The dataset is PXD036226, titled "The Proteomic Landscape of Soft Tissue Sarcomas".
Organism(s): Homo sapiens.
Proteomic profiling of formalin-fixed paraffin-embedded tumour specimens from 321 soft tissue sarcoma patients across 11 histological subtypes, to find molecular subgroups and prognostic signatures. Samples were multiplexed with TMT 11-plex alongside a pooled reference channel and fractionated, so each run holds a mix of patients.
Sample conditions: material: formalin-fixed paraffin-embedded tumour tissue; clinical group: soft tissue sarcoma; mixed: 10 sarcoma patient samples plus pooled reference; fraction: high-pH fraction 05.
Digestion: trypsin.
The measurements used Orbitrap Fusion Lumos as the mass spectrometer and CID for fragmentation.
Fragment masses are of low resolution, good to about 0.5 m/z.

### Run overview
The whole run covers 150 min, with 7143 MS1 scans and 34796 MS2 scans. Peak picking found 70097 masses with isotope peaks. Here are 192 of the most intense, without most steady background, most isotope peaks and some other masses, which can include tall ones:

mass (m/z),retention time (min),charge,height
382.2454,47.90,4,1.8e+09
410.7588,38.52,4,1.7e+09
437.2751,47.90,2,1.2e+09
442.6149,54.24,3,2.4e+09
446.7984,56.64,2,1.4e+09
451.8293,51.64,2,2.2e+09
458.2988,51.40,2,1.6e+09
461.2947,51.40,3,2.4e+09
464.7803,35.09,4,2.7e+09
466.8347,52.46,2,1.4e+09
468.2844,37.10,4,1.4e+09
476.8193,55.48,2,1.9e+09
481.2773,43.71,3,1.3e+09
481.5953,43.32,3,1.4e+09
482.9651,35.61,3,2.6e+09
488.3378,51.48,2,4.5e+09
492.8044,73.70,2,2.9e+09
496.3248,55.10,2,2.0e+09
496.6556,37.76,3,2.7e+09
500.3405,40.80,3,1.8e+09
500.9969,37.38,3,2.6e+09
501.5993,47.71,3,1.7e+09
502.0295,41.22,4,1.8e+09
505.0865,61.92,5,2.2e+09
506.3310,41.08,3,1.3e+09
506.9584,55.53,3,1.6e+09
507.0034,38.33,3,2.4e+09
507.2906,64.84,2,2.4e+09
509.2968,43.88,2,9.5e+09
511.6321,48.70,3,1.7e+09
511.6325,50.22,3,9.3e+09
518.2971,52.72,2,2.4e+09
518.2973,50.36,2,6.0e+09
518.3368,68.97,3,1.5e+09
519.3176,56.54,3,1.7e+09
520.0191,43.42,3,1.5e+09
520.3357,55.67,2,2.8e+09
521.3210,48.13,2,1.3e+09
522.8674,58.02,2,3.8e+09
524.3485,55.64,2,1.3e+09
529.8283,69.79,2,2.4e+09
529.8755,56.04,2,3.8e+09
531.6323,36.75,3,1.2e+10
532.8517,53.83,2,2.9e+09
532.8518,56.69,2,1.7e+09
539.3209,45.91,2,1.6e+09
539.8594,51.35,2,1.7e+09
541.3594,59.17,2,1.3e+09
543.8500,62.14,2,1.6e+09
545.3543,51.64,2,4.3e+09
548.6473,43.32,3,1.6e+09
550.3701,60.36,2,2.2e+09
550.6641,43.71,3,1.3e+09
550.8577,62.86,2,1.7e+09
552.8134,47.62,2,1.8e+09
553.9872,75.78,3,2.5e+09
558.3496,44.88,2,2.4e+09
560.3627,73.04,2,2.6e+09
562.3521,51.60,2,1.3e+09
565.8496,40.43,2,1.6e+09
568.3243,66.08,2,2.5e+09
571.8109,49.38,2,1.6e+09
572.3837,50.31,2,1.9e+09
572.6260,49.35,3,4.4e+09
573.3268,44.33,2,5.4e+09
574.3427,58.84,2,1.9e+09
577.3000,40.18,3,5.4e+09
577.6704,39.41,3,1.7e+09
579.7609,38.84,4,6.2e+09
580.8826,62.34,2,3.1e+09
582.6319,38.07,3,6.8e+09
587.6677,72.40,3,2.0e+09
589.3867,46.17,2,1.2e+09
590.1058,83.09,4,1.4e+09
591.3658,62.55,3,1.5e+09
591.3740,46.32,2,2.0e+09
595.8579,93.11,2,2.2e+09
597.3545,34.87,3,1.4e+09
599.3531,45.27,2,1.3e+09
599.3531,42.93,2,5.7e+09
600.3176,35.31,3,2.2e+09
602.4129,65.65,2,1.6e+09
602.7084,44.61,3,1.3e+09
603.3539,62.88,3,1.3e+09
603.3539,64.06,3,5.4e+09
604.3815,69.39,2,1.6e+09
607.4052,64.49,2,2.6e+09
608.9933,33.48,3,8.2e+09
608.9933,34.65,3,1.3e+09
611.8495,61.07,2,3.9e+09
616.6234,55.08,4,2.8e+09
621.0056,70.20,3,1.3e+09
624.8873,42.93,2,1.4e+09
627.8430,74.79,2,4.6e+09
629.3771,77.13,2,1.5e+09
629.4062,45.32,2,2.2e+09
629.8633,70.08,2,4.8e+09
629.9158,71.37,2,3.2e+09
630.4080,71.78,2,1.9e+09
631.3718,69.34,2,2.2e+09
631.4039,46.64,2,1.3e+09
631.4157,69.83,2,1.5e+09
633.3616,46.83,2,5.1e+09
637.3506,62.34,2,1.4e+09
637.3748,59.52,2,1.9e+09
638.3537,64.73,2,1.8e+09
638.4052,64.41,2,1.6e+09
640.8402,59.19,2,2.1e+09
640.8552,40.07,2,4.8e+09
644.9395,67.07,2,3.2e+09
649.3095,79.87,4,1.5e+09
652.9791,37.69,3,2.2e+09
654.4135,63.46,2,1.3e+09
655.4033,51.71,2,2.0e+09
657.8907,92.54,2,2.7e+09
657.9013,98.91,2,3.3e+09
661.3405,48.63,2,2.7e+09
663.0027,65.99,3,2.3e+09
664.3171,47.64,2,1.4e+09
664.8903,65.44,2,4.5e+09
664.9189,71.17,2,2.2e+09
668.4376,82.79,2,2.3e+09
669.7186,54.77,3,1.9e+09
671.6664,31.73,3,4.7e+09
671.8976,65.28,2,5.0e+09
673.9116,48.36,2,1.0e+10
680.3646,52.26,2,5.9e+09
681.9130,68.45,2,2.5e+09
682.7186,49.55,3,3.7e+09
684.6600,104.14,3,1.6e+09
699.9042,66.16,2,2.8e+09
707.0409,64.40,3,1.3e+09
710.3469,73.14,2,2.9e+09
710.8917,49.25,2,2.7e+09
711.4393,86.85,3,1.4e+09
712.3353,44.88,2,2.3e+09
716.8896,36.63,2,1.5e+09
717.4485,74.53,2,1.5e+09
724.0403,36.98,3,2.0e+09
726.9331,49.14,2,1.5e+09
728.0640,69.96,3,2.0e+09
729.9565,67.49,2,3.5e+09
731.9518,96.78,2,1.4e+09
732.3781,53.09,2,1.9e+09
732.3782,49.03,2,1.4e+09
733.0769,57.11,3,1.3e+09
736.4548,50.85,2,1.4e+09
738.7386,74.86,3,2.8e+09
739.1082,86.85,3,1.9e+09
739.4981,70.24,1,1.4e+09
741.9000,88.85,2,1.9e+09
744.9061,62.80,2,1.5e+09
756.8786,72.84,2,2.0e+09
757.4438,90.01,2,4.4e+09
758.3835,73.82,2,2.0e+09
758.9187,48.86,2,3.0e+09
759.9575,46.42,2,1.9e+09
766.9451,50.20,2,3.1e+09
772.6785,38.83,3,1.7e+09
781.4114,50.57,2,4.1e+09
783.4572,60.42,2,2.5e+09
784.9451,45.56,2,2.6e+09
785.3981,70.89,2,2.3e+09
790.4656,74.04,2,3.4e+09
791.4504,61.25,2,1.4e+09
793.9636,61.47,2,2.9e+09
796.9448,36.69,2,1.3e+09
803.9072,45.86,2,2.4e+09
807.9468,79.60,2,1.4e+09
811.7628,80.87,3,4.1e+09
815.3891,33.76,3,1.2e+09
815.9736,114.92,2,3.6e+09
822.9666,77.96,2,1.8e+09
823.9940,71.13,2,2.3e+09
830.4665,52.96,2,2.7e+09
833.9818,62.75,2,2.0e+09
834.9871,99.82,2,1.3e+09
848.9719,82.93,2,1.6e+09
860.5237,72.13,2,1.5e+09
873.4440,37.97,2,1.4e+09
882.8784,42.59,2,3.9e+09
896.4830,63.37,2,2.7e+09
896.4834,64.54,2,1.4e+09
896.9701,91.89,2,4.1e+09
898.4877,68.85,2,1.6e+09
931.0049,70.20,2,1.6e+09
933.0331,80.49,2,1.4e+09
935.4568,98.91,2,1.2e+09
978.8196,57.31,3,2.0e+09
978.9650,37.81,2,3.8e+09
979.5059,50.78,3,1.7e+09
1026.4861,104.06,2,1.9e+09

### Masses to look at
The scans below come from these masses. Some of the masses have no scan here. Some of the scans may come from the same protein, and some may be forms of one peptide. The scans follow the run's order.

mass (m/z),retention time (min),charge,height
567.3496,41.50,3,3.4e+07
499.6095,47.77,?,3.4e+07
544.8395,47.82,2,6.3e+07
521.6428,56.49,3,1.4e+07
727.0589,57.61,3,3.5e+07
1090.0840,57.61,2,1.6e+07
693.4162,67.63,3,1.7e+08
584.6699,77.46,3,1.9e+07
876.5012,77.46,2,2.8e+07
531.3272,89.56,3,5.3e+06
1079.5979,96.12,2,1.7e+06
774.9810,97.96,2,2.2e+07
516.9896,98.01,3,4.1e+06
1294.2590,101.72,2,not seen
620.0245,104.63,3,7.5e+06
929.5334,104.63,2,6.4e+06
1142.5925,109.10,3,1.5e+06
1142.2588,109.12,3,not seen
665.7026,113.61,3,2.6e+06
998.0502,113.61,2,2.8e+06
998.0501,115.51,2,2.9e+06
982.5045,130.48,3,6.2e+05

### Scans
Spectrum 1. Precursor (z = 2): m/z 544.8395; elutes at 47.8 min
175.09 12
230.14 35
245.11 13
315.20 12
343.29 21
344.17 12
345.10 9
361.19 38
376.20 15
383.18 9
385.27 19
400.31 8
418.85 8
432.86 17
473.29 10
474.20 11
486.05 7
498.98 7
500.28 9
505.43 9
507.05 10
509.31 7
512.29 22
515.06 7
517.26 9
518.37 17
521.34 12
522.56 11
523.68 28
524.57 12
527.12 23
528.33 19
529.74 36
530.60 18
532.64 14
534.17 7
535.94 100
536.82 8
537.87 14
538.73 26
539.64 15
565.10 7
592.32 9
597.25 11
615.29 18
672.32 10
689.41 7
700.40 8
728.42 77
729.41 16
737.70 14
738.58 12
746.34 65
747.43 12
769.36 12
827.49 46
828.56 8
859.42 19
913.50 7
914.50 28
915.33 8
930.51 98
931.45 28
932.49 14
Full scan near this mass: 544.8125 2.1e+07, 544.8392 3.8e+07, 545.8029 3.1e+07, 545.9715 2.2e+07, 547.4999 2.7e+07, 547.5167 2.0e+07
Assignment: (tmt)-LGQSLVSR, confident
Source protein: Aspartate dehydrogenase domain-containing protein (ASPDH, A6ND91)
Assigned peaks: y1 (175.09) | y3 (361.19) | y4 (474.20) | y6 (689.41) | y7 (746.34) | b1 (343.29) | b2 (400.31) | b3 (528.33) | b4 (615.29) | b5 (728.42) | b6 (827.49) | b7 (914.50) | y2-NH3 (245.11) | y6-NH3 (672.32) | b4-H2O (597.25) | a1 (315.20) | a3 (500.28) | a5 (700.40) | precursor-H2O 2+ (535.94) | y7 13C (747.43) | b6 13C (828.56) | b7 13C (915.33)

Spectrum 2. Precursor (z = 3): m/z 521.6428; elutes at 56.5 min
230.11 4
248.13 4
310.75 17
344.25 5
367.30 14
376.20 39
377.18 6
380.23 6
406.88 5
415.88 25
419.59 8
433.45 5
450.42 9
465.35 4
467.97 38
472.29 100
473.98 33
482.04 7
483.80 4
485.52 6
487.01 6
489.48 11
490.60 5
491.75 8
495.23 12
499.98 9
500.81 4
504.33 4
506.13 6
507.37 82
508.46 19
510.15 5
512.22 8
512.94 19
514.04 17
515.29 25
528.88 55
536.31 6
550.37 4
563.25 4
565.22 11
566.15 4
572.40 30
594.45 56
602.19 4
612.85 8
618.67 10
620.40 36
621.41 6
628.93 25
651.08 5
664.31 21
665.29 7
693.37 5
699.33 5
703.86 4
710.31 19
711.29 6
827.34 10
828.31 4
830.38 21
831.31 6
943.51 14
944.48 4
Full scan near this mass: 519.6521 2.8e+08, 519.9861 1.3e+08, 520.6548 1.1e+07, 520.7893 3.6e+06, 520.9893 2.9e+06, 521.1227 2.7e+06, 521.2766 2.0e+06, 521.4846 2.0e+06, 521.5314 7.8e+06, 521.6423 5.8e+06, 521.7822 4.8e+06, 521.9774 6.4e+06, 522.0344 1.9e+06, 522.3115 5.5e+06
Assignment: (tmt)-M(ox)ENLPFPLK(tmt), confident
Source protein: Spermatogenesis-associated protein 31A1 (SPATA31A1, Q5TZJ5) (or a close relative)
Assigned peaks: y1 (376.20) | y6 (943.51) | y6 2+ (472.29) | b2 (506.13) | b3 (620.40) | b3 2+ (310.75) | b3-H2O (602.19) | b7-H2O 2+ (528.88) | y4 2+ or b4 2+ (367.30) | y5 2+ or b5 2+ (415.88) | b6 2+ or y2 (489.48) | b5 or y5 (830.38) | b3 13C (621.41) | y6 13C (944.48)

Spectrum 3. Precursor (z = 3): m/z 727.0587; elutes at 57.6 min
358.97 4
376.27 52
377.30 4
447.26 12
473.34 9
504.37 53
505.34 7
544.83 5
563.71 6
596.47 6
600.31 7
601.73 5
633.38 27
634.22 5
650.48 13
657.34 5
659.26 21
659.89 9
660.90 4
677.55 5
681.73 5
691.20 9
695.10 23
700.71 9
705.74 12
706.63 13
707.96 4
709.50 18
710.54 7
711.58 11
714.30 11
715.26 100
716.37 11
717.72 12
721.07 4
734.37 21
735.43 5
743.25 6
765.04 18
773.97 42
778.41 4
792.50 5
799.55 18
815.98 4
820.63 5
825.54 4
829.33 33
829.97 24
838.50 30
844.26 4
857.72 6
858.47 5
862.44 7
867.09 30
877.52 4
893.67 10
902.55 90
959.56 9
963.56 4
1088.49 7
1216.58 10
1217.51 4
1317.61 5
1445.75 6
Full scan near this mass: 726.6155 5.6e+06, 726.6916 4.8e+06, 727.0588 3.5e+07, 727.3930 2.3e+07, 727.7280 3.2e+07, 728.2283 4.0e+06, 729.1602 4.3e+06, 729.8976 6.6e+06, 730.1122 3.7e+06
Assignment: (tmt)-LGSLGAAC(cam)EQTQTEGAK(tmt), confident
Source protein: Complement component C8 alpha chain (C8A, P07357)
Assigned peaks: y1 (376.27) | y2 (447.26) | y3 (504.37) | y4 (633.38) | y5 (734.37) | y6 (862.44) | y7 (963.56) | y10 2+ (691.20) | b5 (657.34) | b7 (799.55) | b8 (959.56) | b9 (1088.49) | b9 2+ (544.83) | b10 (1216.58) | b11 (1317.61) | b11 2+ (659.26) | b12 (1445.75) | b13 2+ (773.97) | b15 2+ (867.09) | b16 2+ (902.55) | b11-H2O 2+ (650.48) | b12-H2O 2+ (714.30) | b13-H2O 2+ (765.04) | b14-H2O 2+ (829.33) | b16-H2O 2+ (893.67) | precursor-H2O 3+ (721.07) | y1 13C (377.30) | y3 13C (505.34) | y4 13C (634.22) | y5 13C (735.43) | b10 13C (1217.51)

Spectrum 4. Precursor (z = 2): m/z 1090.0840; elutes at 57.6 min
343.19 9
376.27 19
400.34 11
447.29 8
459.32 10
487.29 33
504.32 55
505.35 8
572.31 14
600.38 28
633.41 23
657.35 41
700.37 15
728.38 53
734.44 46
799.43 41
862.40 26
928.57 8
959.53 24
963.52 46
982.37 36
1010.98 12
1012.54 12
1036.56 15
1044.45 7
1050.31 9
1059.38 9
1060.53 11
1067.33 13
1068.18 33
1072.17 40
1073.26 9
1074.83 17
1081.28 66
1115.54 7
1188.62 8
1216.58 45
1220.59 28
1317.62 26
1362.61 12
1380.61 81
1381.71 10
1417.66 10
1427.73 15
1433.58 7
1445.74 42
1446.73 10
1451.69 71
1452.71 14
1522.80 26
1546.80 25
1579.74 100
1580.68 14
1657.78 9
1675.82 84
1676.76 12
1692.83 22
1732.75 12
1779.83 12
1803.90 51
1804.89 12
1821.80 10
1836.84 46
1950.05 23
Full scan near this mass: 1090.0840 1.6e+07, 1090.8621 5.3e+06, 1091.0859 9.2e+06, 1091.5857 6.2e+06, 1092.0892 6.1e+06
The same neutral mass as scan 3, in a different charge state and at about the same time. The peaks in common include that scan's b12, y1, y2, y3, y4, y5, y6 and y7.
Assignment: (tmt)-LGSLGAAC(cam)EQTQTEGAK(tmt), confident
Source protein: Complement component C8 alpha chain (C8A, P07357)
Assigned peaks: y1 (376.27) | y2 (447.29) | y3 (504.32) | y4 (633.41) | y5 (734.44) | y6 (862.40) | y7 (963.52) | y9 (1220.59) | y10 (1380.61) | y11 (1451.69) | y12 (1522.80) | y13 (1579.74) | y14 (1692.83) | y15 (1779.83) | y16 (1836.84) | b1 (343.19) | b2 (400.34) | b3 (487.29) | b4 (600.38) | b5 (657.35) | b6 (728.38) | b7 (799.43) | b8 (959.53) | b10 (1216.58) | b11 (1317.62) | b12 (1445.74) | b13 (1546.80) | b14 (1675.82) | b15 (1732.75) | b16 (1803.90) | y10-H2O (1362.61) | y11-H2O (1433.58) | b12-H2O (1427.73) | b14-H2O (1657.78) | a3 (459.32) | a4 (572.31) | a6 (700.37) | a9 (1060.53) | a10 (1188.62) | a12 (1417.66) | precursor-H2O 2+ (1081.28) | y3 13C (505.35) | y10 13C (1381.71) | b12 13C (1446.73) | y11 13C (1452.71) | y13 13C (1580.68) | b14 13C (1676.76) | b16 13C (1804.89)

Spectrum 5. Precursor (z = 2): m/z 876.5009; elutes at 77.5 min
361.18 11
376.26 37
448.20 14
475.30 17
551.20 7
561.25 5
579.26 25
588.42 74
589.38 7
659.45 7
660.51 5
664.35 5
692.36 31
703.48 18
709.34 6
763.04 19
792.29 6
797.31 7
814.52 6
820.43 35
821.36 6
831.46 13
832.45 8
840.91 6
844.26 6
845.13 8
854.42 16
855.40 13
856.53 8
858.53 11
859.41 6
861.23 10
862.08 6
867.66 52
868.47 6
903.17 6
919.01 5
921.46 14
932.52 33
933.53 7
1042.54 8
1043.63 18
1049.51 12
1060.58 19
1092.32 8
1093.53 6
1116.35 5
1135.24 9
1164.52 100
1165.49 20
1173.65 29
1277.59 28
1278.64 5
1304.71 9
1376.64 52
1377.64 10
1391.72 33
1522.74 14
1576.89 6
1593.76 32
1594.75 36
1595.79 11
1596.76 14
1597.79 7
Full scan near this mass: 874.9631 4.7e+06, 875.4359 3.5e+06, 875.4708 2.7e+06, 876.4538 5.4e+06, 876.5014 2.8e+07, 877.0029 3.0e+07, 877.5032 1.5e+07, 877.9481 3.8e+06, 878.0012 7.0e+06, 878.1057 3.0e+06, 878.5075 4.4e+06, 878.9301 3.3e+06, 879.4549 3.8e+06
Assignment: (tmt)-MSMLQTQDLVK(tmt), confident
Source protein: Delta(3,5)-Delta(2,4)-dienoyl-CoA isomerase, mitochondrial (ECH1, Q13011)
Assigned peaks: y1 (376.26) | y2 (475.30) | y3 (588.42) | y4 (703.48) | y5 (831.46) | y6 (932.52) | y7 (1060.58) | y8 (1173.65) | y9 (1304.71) | y10 (1391.72) | b1 (361.18) | b2 (448.20) | b3 (579.26) | b4 (692.36) | b5 (820.43) | b6 (921.46) | b7 (1049.51) | b8 (1164.52) | b9 (1277.59) | b10 (1376.64) | y5-NH3 (814.52) | y7-H2O (1042.54) | y7-NH3 (1043.63) | b3-H2O (561.25) | a3 (551.20) | a4 (664.35) | precursor-H2O 2+ (867.66) | y3 13C (589.38) | b5 13C (821.36) | y5 13C (832.45) | y6 13C (933.53) | b8 13C (1165.49) | b9 13C (1278.64) | b10 13C (1377.64)

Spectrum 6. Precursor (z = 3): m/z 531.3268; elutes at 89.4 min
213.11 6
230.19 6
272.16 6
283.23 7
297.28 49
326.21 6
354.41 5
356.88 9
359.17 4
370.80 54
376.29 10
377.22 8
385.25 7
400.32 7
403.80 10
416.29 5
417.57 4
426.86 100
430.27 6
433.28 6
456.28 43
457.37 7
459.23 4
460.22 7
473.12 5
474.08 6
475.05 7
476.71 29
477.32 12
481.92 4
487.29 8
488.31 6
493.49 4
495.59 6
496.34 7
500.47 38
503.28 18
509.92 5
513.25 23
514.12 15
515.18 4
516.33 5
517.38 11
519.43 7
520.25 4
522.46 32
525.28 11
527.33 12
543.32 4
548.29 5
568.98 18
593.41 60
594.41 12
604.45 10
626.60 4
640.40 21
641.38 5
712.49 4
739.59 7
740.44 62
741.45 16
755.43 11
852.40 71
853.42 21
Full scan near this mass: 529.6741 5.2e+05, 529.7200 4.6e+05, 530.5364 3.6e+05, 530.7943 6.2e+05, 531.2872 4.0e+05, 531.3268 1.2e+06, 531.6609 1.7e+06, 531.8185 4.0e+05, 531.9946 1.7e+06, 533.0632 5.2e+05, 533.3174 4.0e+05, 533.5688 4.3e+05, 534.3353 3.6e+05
Assignment: (tmt)-LLHFPDLAALPR, confident
Source protein: Transforming growth factor beta activator LRRC32 (LRRC32, Q14392)
Assigned peaks: y2 (272.16) | y3 (385.25) | y5 (527.33) | y6 (640.40) | y7 (755.43) | y8 (852.40) | y8 2+ (426.86) | y9 2+ (500.47) | b3 (593.41) | b3 2+ (297.28) | b4 (740.44) | b4 2+ (370.80) | b6 2+ (476.71) | b9 2+ (604.45) | y4 or b2 (456.28) | y10 2+ or b8 2+ (568.98) | precursor-H2O 3+ (525.28) | b3 13C (594.41) | y6 13C (641.38) | b4 13C (741.45) | y8 13C (853.42)

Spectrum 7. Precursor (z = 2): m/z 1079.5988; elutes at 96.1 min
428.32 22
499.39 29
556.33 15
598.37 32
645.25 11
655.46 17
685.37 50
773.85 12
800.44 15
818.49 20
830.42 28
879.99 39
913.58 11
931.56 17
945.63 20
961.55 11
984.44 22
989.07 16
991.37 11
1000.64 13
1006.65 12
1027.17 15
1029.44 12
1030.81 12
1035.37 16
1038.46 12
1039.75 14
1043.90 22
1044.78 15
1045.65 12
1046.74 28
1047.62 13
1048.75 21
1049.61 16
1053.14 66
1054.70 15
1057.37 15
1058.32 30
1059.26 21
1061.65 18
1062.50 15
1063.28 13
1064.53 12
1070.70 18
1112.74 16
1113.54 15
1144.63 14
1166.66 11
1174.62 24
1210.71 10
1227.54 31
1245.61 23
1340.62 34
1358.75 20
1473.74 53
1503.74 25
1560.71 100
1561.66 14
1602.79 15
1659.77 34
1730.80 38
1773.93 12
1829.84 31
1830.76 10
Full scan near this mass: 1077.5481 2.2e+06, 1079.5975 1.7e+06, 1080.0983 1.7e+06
Assignment: (tmt)-VVAVGYINEAIDEGNPLR, confident
Source protein: Ras GTPase-activating-like protein IQGAP2 (IQGAP2, Q13576)
Assigned peaks: y5 (556.33) | y6 (685.37) | y9 (984.44) | y10 (1113.54) | y11 (1227.54) | y12 (1340.62) | y13 (1503.74) | y14 (1560.71) | y15 (1659.77) | y15 2+ (830.42) | y16 (1730.80) | y17 (1829.84) | b2 (428.32) | b4 (598.37) | b5 (655.46) | b6 (818.49) | b7 (931.56) | b9 (1174.62) | b10 (1245.61) | b11 (1358.75) | b12 (1473.74) | b13 (1602.79) | b15 (1773.93) | b3 or y4 (499.39) | b6-H2O or y7 (800.44) | b7-H2O or y8 (913.58) | precursor-H2O 2+ (1070.70) | y14 13C (1561.66) | y17 13C (1830.76)

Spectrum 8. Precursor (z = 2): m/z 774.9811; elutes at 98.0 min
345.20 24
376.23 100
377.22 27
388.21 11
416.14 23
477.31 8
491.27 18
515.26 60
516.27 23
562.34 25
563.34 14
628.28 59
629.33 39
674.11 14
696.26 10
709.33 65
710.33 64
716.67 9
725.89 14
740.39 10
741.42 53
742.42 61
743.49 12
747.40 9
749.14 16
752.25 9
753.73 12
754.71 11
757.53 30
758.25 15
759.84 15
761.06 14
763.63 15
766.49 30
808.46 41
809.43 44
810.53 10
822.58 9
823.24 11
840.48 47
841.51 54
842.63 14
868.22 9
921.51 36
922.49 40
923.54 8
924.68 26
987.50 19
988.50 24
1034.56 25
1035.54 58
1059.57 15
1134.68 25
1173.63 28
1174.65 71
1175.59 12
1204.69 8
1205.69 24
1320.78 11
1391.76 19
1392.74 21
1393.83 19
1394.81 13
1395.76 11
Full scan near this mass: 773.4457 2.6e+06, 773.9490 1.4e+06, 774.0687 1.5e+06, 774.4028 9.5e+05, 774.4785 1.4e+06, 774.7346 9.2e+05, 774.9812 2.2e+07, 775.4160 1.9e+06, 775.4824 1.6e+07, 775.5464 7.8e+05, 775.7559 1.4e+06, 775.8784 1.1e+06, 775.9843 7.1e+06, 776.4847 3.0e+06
Assignment: (tmt)-DAVLLVFAN(deam)K(tmt), confident
Source protein: ADP-ribosylation factor 1 (ARF1, P84077) (or a close relative)
Assigned peaks: y1 (376.23) | y2 (491.27) | y3 (562.34) | y4 (709.33) | y5 (808.46) | y6 (921.51) | y7 (1034.56) | y9 (1204.69) | b1 (345.20) | b2 (416.14) | b3 (515.26) | b4 (628.28) | b5 (741.42) | b6 (840.48) | b7 (987.50) | b9 (1173.63) | b6-H2O (822.58) | a2 (388.21) | y1 13C (377.22) | b3 13C (516.27)

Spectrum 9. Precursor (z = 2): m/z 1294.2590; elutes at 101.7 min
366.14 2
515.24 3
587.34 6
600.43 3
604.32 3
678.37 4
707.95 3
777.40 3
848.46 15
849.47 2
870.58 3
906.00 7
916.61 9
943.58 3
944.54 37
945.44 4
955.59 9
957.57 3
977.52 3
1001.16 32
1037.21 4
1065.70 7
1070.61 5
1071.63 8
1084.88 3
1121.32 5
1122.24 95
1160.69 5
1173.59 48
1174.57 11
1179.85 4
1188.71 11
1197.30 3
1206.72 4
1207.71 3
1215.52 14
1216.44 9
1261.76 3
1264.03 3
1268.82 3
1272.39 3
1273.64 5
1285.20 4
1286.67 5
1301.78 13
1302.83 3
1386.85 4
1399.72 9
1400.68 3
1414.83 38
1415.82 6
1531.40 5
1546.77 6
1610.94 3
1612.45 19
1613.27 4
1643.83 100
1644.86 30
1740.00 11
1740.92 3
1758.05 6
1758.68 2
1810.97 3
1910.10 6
Assignment: (tmt)-DLEK(tmt)PFLLPVEAVYSVPGR, confident
Source protein: Elongation factor Tu, mitochondrial (TUFM, P49411)
Assigned peaks: y5 (515.24) | y6 (678.37) | y7 (777.40) | y8 (848.46) | y9 (977.52) | y11 (1173.59) | y12 (1286.67) | y13 (1399.72) | y14 (1546.77) | y15 (1643.83) | y16 2+ (1001.16) | y17 2+ (1065.70) | y18 2+ (1122.24) | b3 (587.34) | b4 (944.54) | b6 (1188.71) | b7 (1301.78) | b8 (1414.83) | b10 (1610.94) | b11 (1740.00) | b12 (1810.97) | b12 2+ (906.00) | b13 (1910.10) | b13 2+ (955.59) | y12-H2O (1268.82) | b15-H2O 2+ (1071.63) | a4 (916.61) | a6 (1160.69) | a8 (1386.85) | precursor-H2O 2+ (1285.20) | y8 13C (849.47) | b4 13C (945.44) | y11 13C (1174.57) | b7 13C (1302.83) | y13 13C (1400.68) | b8 13C (1415.82) | y15 13C (1644.86) | b11 13C (1740.92)

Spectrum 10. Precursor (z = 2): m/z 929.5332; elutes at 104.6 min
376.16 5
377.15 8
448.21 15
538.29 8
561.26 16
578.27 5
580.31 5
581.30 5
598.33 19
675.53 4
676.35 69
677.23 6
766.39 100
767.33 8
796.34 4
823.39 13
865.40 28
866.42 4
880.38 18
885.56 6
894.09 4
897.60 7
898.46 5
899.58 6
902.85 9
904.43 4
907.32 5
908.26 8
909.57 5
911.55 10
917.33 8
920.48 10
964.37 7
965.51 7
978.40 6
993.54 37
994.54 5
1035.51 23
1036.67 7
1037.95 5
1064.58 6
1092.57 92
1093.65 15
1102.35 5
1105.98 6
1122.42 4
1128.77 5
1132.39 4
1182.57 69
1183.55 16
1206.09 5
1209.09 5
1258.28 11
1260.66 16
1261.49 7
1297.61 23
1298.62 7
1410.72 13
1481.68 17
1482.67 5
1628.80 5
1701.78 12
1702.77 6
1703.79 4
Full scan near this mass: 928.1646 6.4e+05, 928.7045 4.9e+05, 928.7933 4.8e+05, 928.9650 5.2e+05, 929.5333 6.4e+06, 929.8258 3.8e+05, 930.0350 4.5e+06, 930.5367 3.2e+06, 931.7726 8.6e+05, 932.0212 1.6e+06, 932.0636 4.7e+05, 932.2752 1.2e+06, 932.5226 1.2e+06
Assignment: (tmt)-FALDFGLVPAPPAGTR, confident
Source protein: Trans-3-hydroxy-L-proline dehydratase (L3HYPDH, Q96EM0)
Assigned peaks: y6 (598.33) | y8 (766.39) | y9 (865.40) | y10 (978.40) | y11 (1035.51) | y12 (1182.57) | y13 (1297.61) | y14 (1410.72) | y15 (1481.68) | b1 (377.15) | b2 (448.21) | b3 (561.26) | b4 (676.35) | b5 (823.39) | b6 (880.38) | b7 (993.54) | b8 (1092.57) | b10 (1260.66) | y6-H2O (580.31) | y6-NH3 (581.30) | a8 (1064.58) | precursor-H2O 2+ (920.48) | b4 13C (677.23) | y8 13C (767.33) | y9 13C (866.42) | b7 13C (994.54) | y11 13C (1036.67) | b8 13C (1093.65) | y12 13C (1183.55) | b10 13C (1261.49) | y13 13C (1298.62) | y15 13C (1482.67)

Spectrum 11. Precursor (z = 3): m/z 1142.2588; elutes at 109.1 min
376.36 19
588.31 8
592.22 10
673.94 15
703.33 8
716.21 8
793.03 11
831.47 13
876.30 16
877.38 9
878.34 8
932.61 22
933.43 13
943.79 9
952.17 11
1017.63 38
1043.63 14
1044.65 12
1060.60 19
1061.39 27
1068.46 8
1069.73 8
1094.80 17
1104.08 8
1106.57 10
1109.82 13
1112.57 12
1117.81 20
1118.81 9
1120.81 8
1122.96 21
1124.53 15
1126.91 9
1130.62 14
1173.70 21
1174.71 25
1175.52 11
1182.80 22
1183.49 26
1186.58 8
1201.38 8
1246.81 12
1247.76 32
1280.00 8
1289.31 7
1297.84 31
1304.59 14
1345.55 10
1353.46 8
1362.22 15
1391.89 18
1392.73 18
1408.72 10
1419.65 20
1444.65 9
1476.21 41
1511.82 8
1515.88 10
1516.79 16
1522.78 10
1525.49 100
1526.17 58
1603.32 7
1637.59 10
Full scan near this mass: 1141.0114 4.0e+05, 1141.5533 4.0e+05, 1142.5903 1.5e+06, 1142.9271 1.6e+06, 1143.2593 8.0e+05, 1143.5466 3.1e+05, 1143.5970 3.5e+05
Against scan 5, the neutral mass is about 1672.77 Da heavier. The peaks in common include that scan's y3, y4, y5, y6, y7, y8, y9 and y10.
Assignment: (tmt)-DHSVAESLNYVASWNMSMLQTQDLVK(tmt), confident
Source protein: Delta(3,5)-Delta(2,4)-dienoyl-CoA isomerase, mitochondrial (ECH1, Q13011)
Assigned peaks: y1 (376.36) | y3 (588.31) | y4 (703.33) | y5 (831.47) | y6 (932.61) | y7 (1060.60) | y8 (1173.70) | y9 (1304.59) | y10 (1391.89) | y11 (1522.78) | b8 (1068.46) | b9 (1182.80) | b10 (1345.55) | b11 (1444.65) | b12 (1515.88) | b15 2+ (952.17) | b16 2+ (1017.63) | b17 2+ (1061.39) | b18 2+ (1126.91) | b19 2+ (1183.49) | b21 2+ (1297.84) | b25 2+ (1525.49) | y7-NH3 (1043.63) | b13-H2O 2+ (793.03) | b18-H2O 2+ (1117.81) | b23 2+ or y23-H2O 2+ (1419.65) | y6 13C (933.43) | y7-NH3 13C (1044.65) | y10 13C (1392.73)

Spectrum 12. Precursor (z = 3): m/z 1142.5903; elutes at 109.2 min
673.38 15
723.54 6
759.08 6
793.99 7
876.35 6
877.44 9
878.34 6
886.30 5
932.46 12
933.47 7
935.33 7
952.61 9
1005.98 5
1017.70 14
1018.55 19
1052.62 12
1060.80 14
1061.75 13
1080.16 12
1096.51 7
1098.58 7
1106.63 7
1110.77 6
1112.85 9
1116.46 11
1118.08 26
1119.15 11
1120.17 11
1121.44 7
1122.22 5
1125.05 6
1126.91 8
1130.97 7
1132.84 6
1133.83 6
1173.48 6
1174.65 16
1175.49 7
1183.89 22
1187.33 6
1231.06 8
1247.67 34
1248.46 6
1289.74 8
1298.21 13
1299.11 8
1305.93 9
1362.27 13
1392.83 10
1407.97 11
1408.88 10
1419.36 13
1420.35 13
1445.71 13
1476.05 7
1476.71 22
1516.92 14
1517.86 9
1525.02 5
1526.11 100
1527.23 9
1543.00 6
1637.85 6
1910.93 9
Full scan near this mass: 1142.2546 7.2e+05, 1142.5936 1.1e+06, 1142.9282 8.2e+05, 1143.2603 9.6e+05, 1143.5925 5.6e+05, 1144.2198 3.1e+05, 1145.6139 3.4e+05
Assignment: (tmt)-DHSVAESLNYVASWNMSMLQ(deam)TQDLVK(tmt), possible; (tmt)-DHSVAESLN(deam)YVASWNMSMLQTQDLVK(tmt), unlikely; (tmt)-DHSVAESLNYVASWN(deam)MSMLQTQDLVK(tmt), unlikely
The fragments leave the site open.
Source protein: Delta(3,5)-Delta(2,4)-dienoyl-CoA isomerase, mitochondrial (ECH1, Q13011)
Assigned peaks, assuming the first: y6 (932.46) | y8 (1174.65) | y9 (1305.93) | y10 (1392.83) | y12 (1637.85) | y14 (1910.93) | b10 2+ (673.38) | b16 2+ (1017.70) | b20 2+ (1247.67) | b21 2+ (1298.21) | b22 2+ (1362.27) | b25 2+ (1526.11) | b25-H2O 2+ (1516.92) | y6 13C (933.47) | y8 13C (1175.49)

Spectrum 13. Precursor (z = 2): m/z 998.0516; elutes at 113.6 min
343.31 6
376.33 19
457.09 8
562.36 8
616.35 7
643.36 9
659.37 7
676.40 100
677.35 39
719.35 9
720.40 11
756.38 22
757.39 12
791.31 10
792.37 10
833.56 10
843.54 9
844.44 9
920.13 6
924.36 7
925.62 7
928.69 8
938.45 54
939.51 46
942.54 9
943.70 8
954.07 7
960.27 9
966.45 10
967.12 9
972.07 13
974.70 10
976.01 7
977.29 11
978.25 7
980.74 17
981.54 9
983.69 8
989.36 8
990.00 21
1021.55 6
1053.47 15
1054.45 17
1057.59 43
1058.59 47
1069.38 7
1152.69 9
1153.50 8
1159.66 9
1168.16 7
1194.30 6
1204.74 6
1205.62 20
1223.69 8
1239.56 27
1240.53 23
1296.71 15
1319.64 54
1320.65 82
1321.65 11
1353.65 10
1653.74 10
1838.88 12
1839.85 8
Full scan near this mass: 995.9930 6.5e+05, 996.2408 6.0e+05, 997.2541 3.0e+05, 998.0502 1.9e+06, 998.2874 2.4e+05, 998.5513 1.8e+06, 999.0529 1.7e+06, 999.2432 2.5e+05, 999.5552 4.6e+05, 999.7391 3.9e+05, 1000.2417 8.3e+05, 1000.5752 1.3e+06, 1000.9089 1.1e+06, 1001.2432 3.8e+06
Assignment: (tmt)-LNWLSVDFN(deam)NWK(tmt), confident
Source protein: Prostaglandin E synthase 3 (PTGES3, Q15185)
Assigned peaks: y1 (376.33) | y2 (562.36) | y3 (676.40) | y4 (791.31) | y5 (938.45) | y6 (1053.47) | y7 (1152.69) | y8 (1239.56) | b1 (343.31) | b3 (643.36) | b4 (756.38) | b5 (843.54) | b6 (942.54) | b7 (1057.59) | b8 (1204.74) | b9 (1319.64) | y3-NH3 (659.37) | b6-NH3 (925.62) | precursor-NH3 2+ (990.00) | y3 13C (677.35) | b4 13C (757.39) | y7 13C (1153.50) | y8 13C (1240.53)

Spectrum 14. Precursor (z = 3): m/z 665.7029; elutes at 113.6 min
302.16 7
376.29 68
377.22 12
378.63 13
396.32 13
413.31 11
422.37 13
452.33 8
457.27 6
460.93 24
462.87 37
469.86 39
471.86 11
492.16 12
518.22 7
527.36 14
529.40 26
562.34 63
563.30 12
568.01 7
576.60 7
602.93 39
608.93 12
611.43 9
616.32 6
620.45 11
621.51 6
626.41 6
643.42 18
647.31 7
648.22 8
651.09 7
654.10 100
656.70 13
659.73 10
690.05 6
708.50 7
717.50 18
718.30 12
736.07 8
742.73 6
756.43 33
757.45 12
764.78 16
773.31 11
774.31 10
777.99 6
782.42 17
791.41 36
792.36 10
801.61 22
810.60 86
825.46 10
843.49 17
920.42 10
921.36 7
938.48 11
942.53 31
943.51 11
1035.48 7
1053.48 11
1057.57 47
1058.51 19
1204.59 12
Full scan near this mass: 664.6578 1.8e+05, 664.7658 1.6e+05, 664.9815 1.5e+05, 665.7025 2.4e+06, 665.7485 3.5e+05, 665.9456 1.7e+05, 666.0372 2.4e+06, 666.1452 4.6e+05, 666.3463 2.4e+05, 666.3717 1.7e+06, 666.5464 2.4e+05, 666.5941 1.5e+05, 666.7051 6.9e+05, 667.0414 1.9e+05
The same neutral mass as scan 13, at another charge and at about the same time. A modification may sit on another residue here, which would move the fragments between the two sites. Shared peaks include that scan's b6, b7, b8, y1, y2, y4, y5 and y6.
Assignment: (tmt)-LNWLSVDFNN(deam)WK(tmt), likely; (tmt)-LNWLSVDFN(deam)NWK(tmt), unlikely
The fragments leave the site open.
Source protein: Prostaglandin E synthase 3 (PTGES3, Q15185)
Assigned peaks, assuming the first: y1 (376.29) | y2 (562.34) | y4 (791.41) | y4 2+ (396.32) | y5 (938.48) | y5 2+ (469.86) | y6 (1053.48) | y6 2+ (527.36) | y8 2+ (620.45) | b2 (457.27) | b3 (643.42) | b4 (756.43) | b5 (843.49) | b5 2+ (422.37) | b6 (942.53) | b6 2+ (471.86) | b7 (1057.57) | b7 2+ (529.40) | b8 (1204.59) | b8 2+ (602.93) | b10 2+ (717.50) | b11 2+ (810.60) | y4-H2O (773.31) | y5-H2O (920.42) | y6-H2O (1035.48) | y6-H2O 2+ (518.22) | y7-H2O 2+ (568.01) | y8-H2O 2+ (611.43) | b3-NH3 (626.41) | b5-H2O (825.46) | b6-H2O 2+ (462.87) | b9-H2O 2+ (651.09) | b10-H2O 2+ (708.50) | b11-H2O 2+ (801.61) | y1 13C (377.22) | y2 13C (563.30) | b4 13C (757.45) | y4 13C (792.36) | y5-H2O 13C (921.36) | b6 13C (943.51) | b7 13C (1058.51)

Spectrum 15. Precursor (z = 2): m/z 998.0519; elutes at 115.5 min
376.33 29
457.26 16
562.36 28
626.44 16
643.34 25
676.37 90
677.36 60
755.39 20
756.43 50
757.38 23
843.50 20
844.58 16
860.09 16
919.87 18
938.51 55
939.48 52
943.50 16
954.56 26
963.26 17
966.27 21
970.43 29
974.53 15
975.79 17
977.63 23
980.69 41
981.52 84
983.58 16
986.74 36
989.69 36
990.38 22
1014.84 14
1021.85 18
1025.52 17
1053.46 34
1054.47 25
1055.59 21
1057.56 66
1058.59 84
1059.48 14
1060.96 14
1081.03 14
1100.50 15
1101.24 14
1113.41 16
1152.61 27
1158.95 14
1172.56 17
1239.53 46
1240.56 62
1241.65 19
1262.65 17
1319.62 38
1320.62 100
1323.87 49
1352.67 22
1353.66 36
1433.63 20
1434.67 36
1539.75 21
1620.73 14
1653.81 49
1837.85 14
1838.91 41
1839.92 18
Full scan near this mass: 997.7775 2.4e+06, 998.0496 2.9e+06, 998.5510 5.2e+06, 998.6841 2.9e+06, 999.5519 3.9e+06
Same precursor as scan 13, but 2 min later. The peaks in common include scan 13's b9, y1, y2, y3, y5, y6, y7 and y8.
Assignment: (tmt)-LNWLSVDFN(deam)NWK(tmt), probable
Source protein: Prostaglandin E synthase 3 (PTGES3, Q15185)
Assigned peaks: y1 (376.33) | y2 (562.36) | y3 (676.37) | y5 (938.51) | y6 (1053.46) | y7 (1152.61) | y8 (1239.53) | y9 (1352.67) | b2 (457.26) | b3 (643.34) | b4 (756.43) | b5 (843.50) | b7 (1057.56) | b9 (1319.62) | b10 (1433.63) | b3-NH3 (626.44) | b4 13C (757.38) | y6 13C (1054.47)

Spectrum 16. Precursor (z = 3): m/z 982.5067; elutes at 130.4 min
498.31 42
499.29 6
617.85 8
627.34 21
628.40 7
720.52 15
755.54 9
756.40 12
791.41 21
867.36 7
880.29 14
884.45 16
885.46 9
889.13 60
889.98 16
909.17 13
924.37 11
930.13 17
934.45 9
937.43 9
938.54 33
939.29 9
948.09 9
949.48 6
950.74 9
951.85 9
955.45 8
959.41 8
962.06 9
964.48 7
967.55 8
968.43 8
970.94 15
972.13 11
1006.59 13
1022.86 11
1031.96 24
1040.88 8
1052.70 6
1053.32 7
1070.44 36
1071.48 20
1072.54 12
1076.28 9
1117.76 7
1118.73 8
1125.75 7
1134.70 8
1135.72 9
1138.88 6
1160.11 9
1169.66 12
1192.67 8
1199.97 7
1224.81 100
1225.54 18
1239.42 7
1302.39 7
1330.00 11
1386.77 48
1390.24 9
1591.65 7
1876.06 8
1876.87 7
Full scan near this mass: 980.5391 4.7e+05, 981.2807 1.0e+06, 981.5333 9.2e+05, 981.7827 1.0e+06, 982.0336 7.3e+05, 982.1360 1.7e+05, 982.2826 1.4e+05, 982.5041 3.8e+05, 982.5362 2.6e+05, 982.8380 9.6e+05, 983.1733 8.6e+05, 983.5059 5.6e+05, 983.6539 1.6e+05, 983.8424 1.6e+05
Assignment: (tmt)-DFVEAPSQMLENWVWEQEPLLR, probable
Source protein: Thimet oligopeptidase (THOP1, P52888)
Assigned peaks: y4 (498.31) | y5 (627.34) | y6 (755.54) | y7 (884.45) | y8 (1070.44) | y9 (1169.66) | b5 (791.41) | b9 2+ (617.85) | b13 2+ (889.13) | b14 (1876.06) | b14 2+ (938.54) | b15 2+ (1031.96) | b17 2+ (1160.11) | b18 2+ (1224.81) | b20 2+ (1330.00) | y7-NH3 (867.36) | y4 13C (499.29) | y5 13C (628.40) | y7 13C (885.46) | y8 13C (1071.48) | b14 13C (1876.87)

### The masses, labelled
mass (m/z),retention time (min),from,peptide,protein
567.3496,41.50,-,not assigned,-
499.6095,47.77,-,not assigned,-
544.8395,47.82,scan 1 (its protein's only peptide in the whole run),(tmt)-LGQSLVSR,ASPDH (rests on one peptide)
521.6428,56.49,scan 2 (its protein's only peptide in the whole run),(tmt)-M(ox)ENLPFPLK(tmt),SPATA31A1 (or a close relative) (rests on one peptide)
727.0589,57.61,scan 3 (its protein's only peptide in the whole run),(tmt)-LGSLGAAC(cam)EQTQTEGAK(tmt),C8A (rests on one peptide)
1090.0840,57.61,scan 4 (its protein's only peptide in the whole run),(tmt)-LGSLGAAC(cam)EQTQTEGAK(tmt),C8A (rests on one peptide)
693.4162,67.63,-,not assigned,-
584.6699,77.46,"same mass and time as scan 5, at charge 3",(tmt)-MSMLQTQDLVK(tmt),ECH1
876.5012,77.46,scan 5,(tmt)-MSMLQTQDLVK(tmt),ECH1
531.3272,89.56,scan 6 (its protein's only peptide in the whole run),(tmt)-LLHFPDLAALPR,LRRC32 (rests on one peptide)
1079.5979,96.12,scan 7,(tmt)-VVAVGYINEAIDEGNPLR,IQGAP2
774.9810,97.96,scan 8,(tmt)-DAVLLVFAN(deam)K(tmt),ARF1 (or a close relative)
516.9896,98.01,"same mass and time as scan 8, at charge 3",(tmt)-DAVLLVFAN(deam)K(tmt),ARF1 (or a close relative)
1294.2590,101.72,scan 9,(tmt)-DLEK(tmt)PFLLPVEAVYSVPGR,TUFM
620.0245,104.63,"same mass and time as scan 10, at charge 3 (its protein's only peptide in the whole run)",(tmt)-FALDFGLVPAPPAGTR,L3HYPDH (rests on one peptide)
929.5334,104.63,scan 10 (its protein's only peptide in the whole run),(tmt)-FALDFGLVPAPPAGTR,L3HYPDH (rests on one peptide)
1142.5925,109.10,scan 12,(tmt)-DHSVAESLNYVASWNMSMLQ(deam)TQDLVK(tmt) (site uncertain),ECH1
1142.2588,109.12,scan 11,(tmt)-DHSVAESLNYVASWNMSMLQTQDLVK(tmt),ECH1
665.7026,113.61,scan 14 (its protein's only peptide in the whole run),(tmt)-LNWLSVDFNN(deam)WK(tmt) (site uncertain),PTGES3 (rests on one peptide)
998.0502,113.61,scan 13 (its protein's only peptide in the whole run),(tmt)-LNWLSVDFN(deam)NWK(tmt),PTGES3 (rests on one peptide)
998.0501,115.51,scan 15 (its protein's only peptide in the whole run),(tmt)-LNWLSVDFN(deam)NWK(tmt),PTGES3 (rests on one peptide)
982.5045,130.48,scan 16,(tmt)-DFVEAPSQMLENWVWEQEPLLR,THOP1

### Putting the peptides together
- Scans 5, 11 and 12: 2 peptides of Delta(3,5)-Delta(2,4)-dienoyl-CoA isomerase, mitochondrial (ECH1, Q13011). These scans cover residues 284-309 of its 328 residues.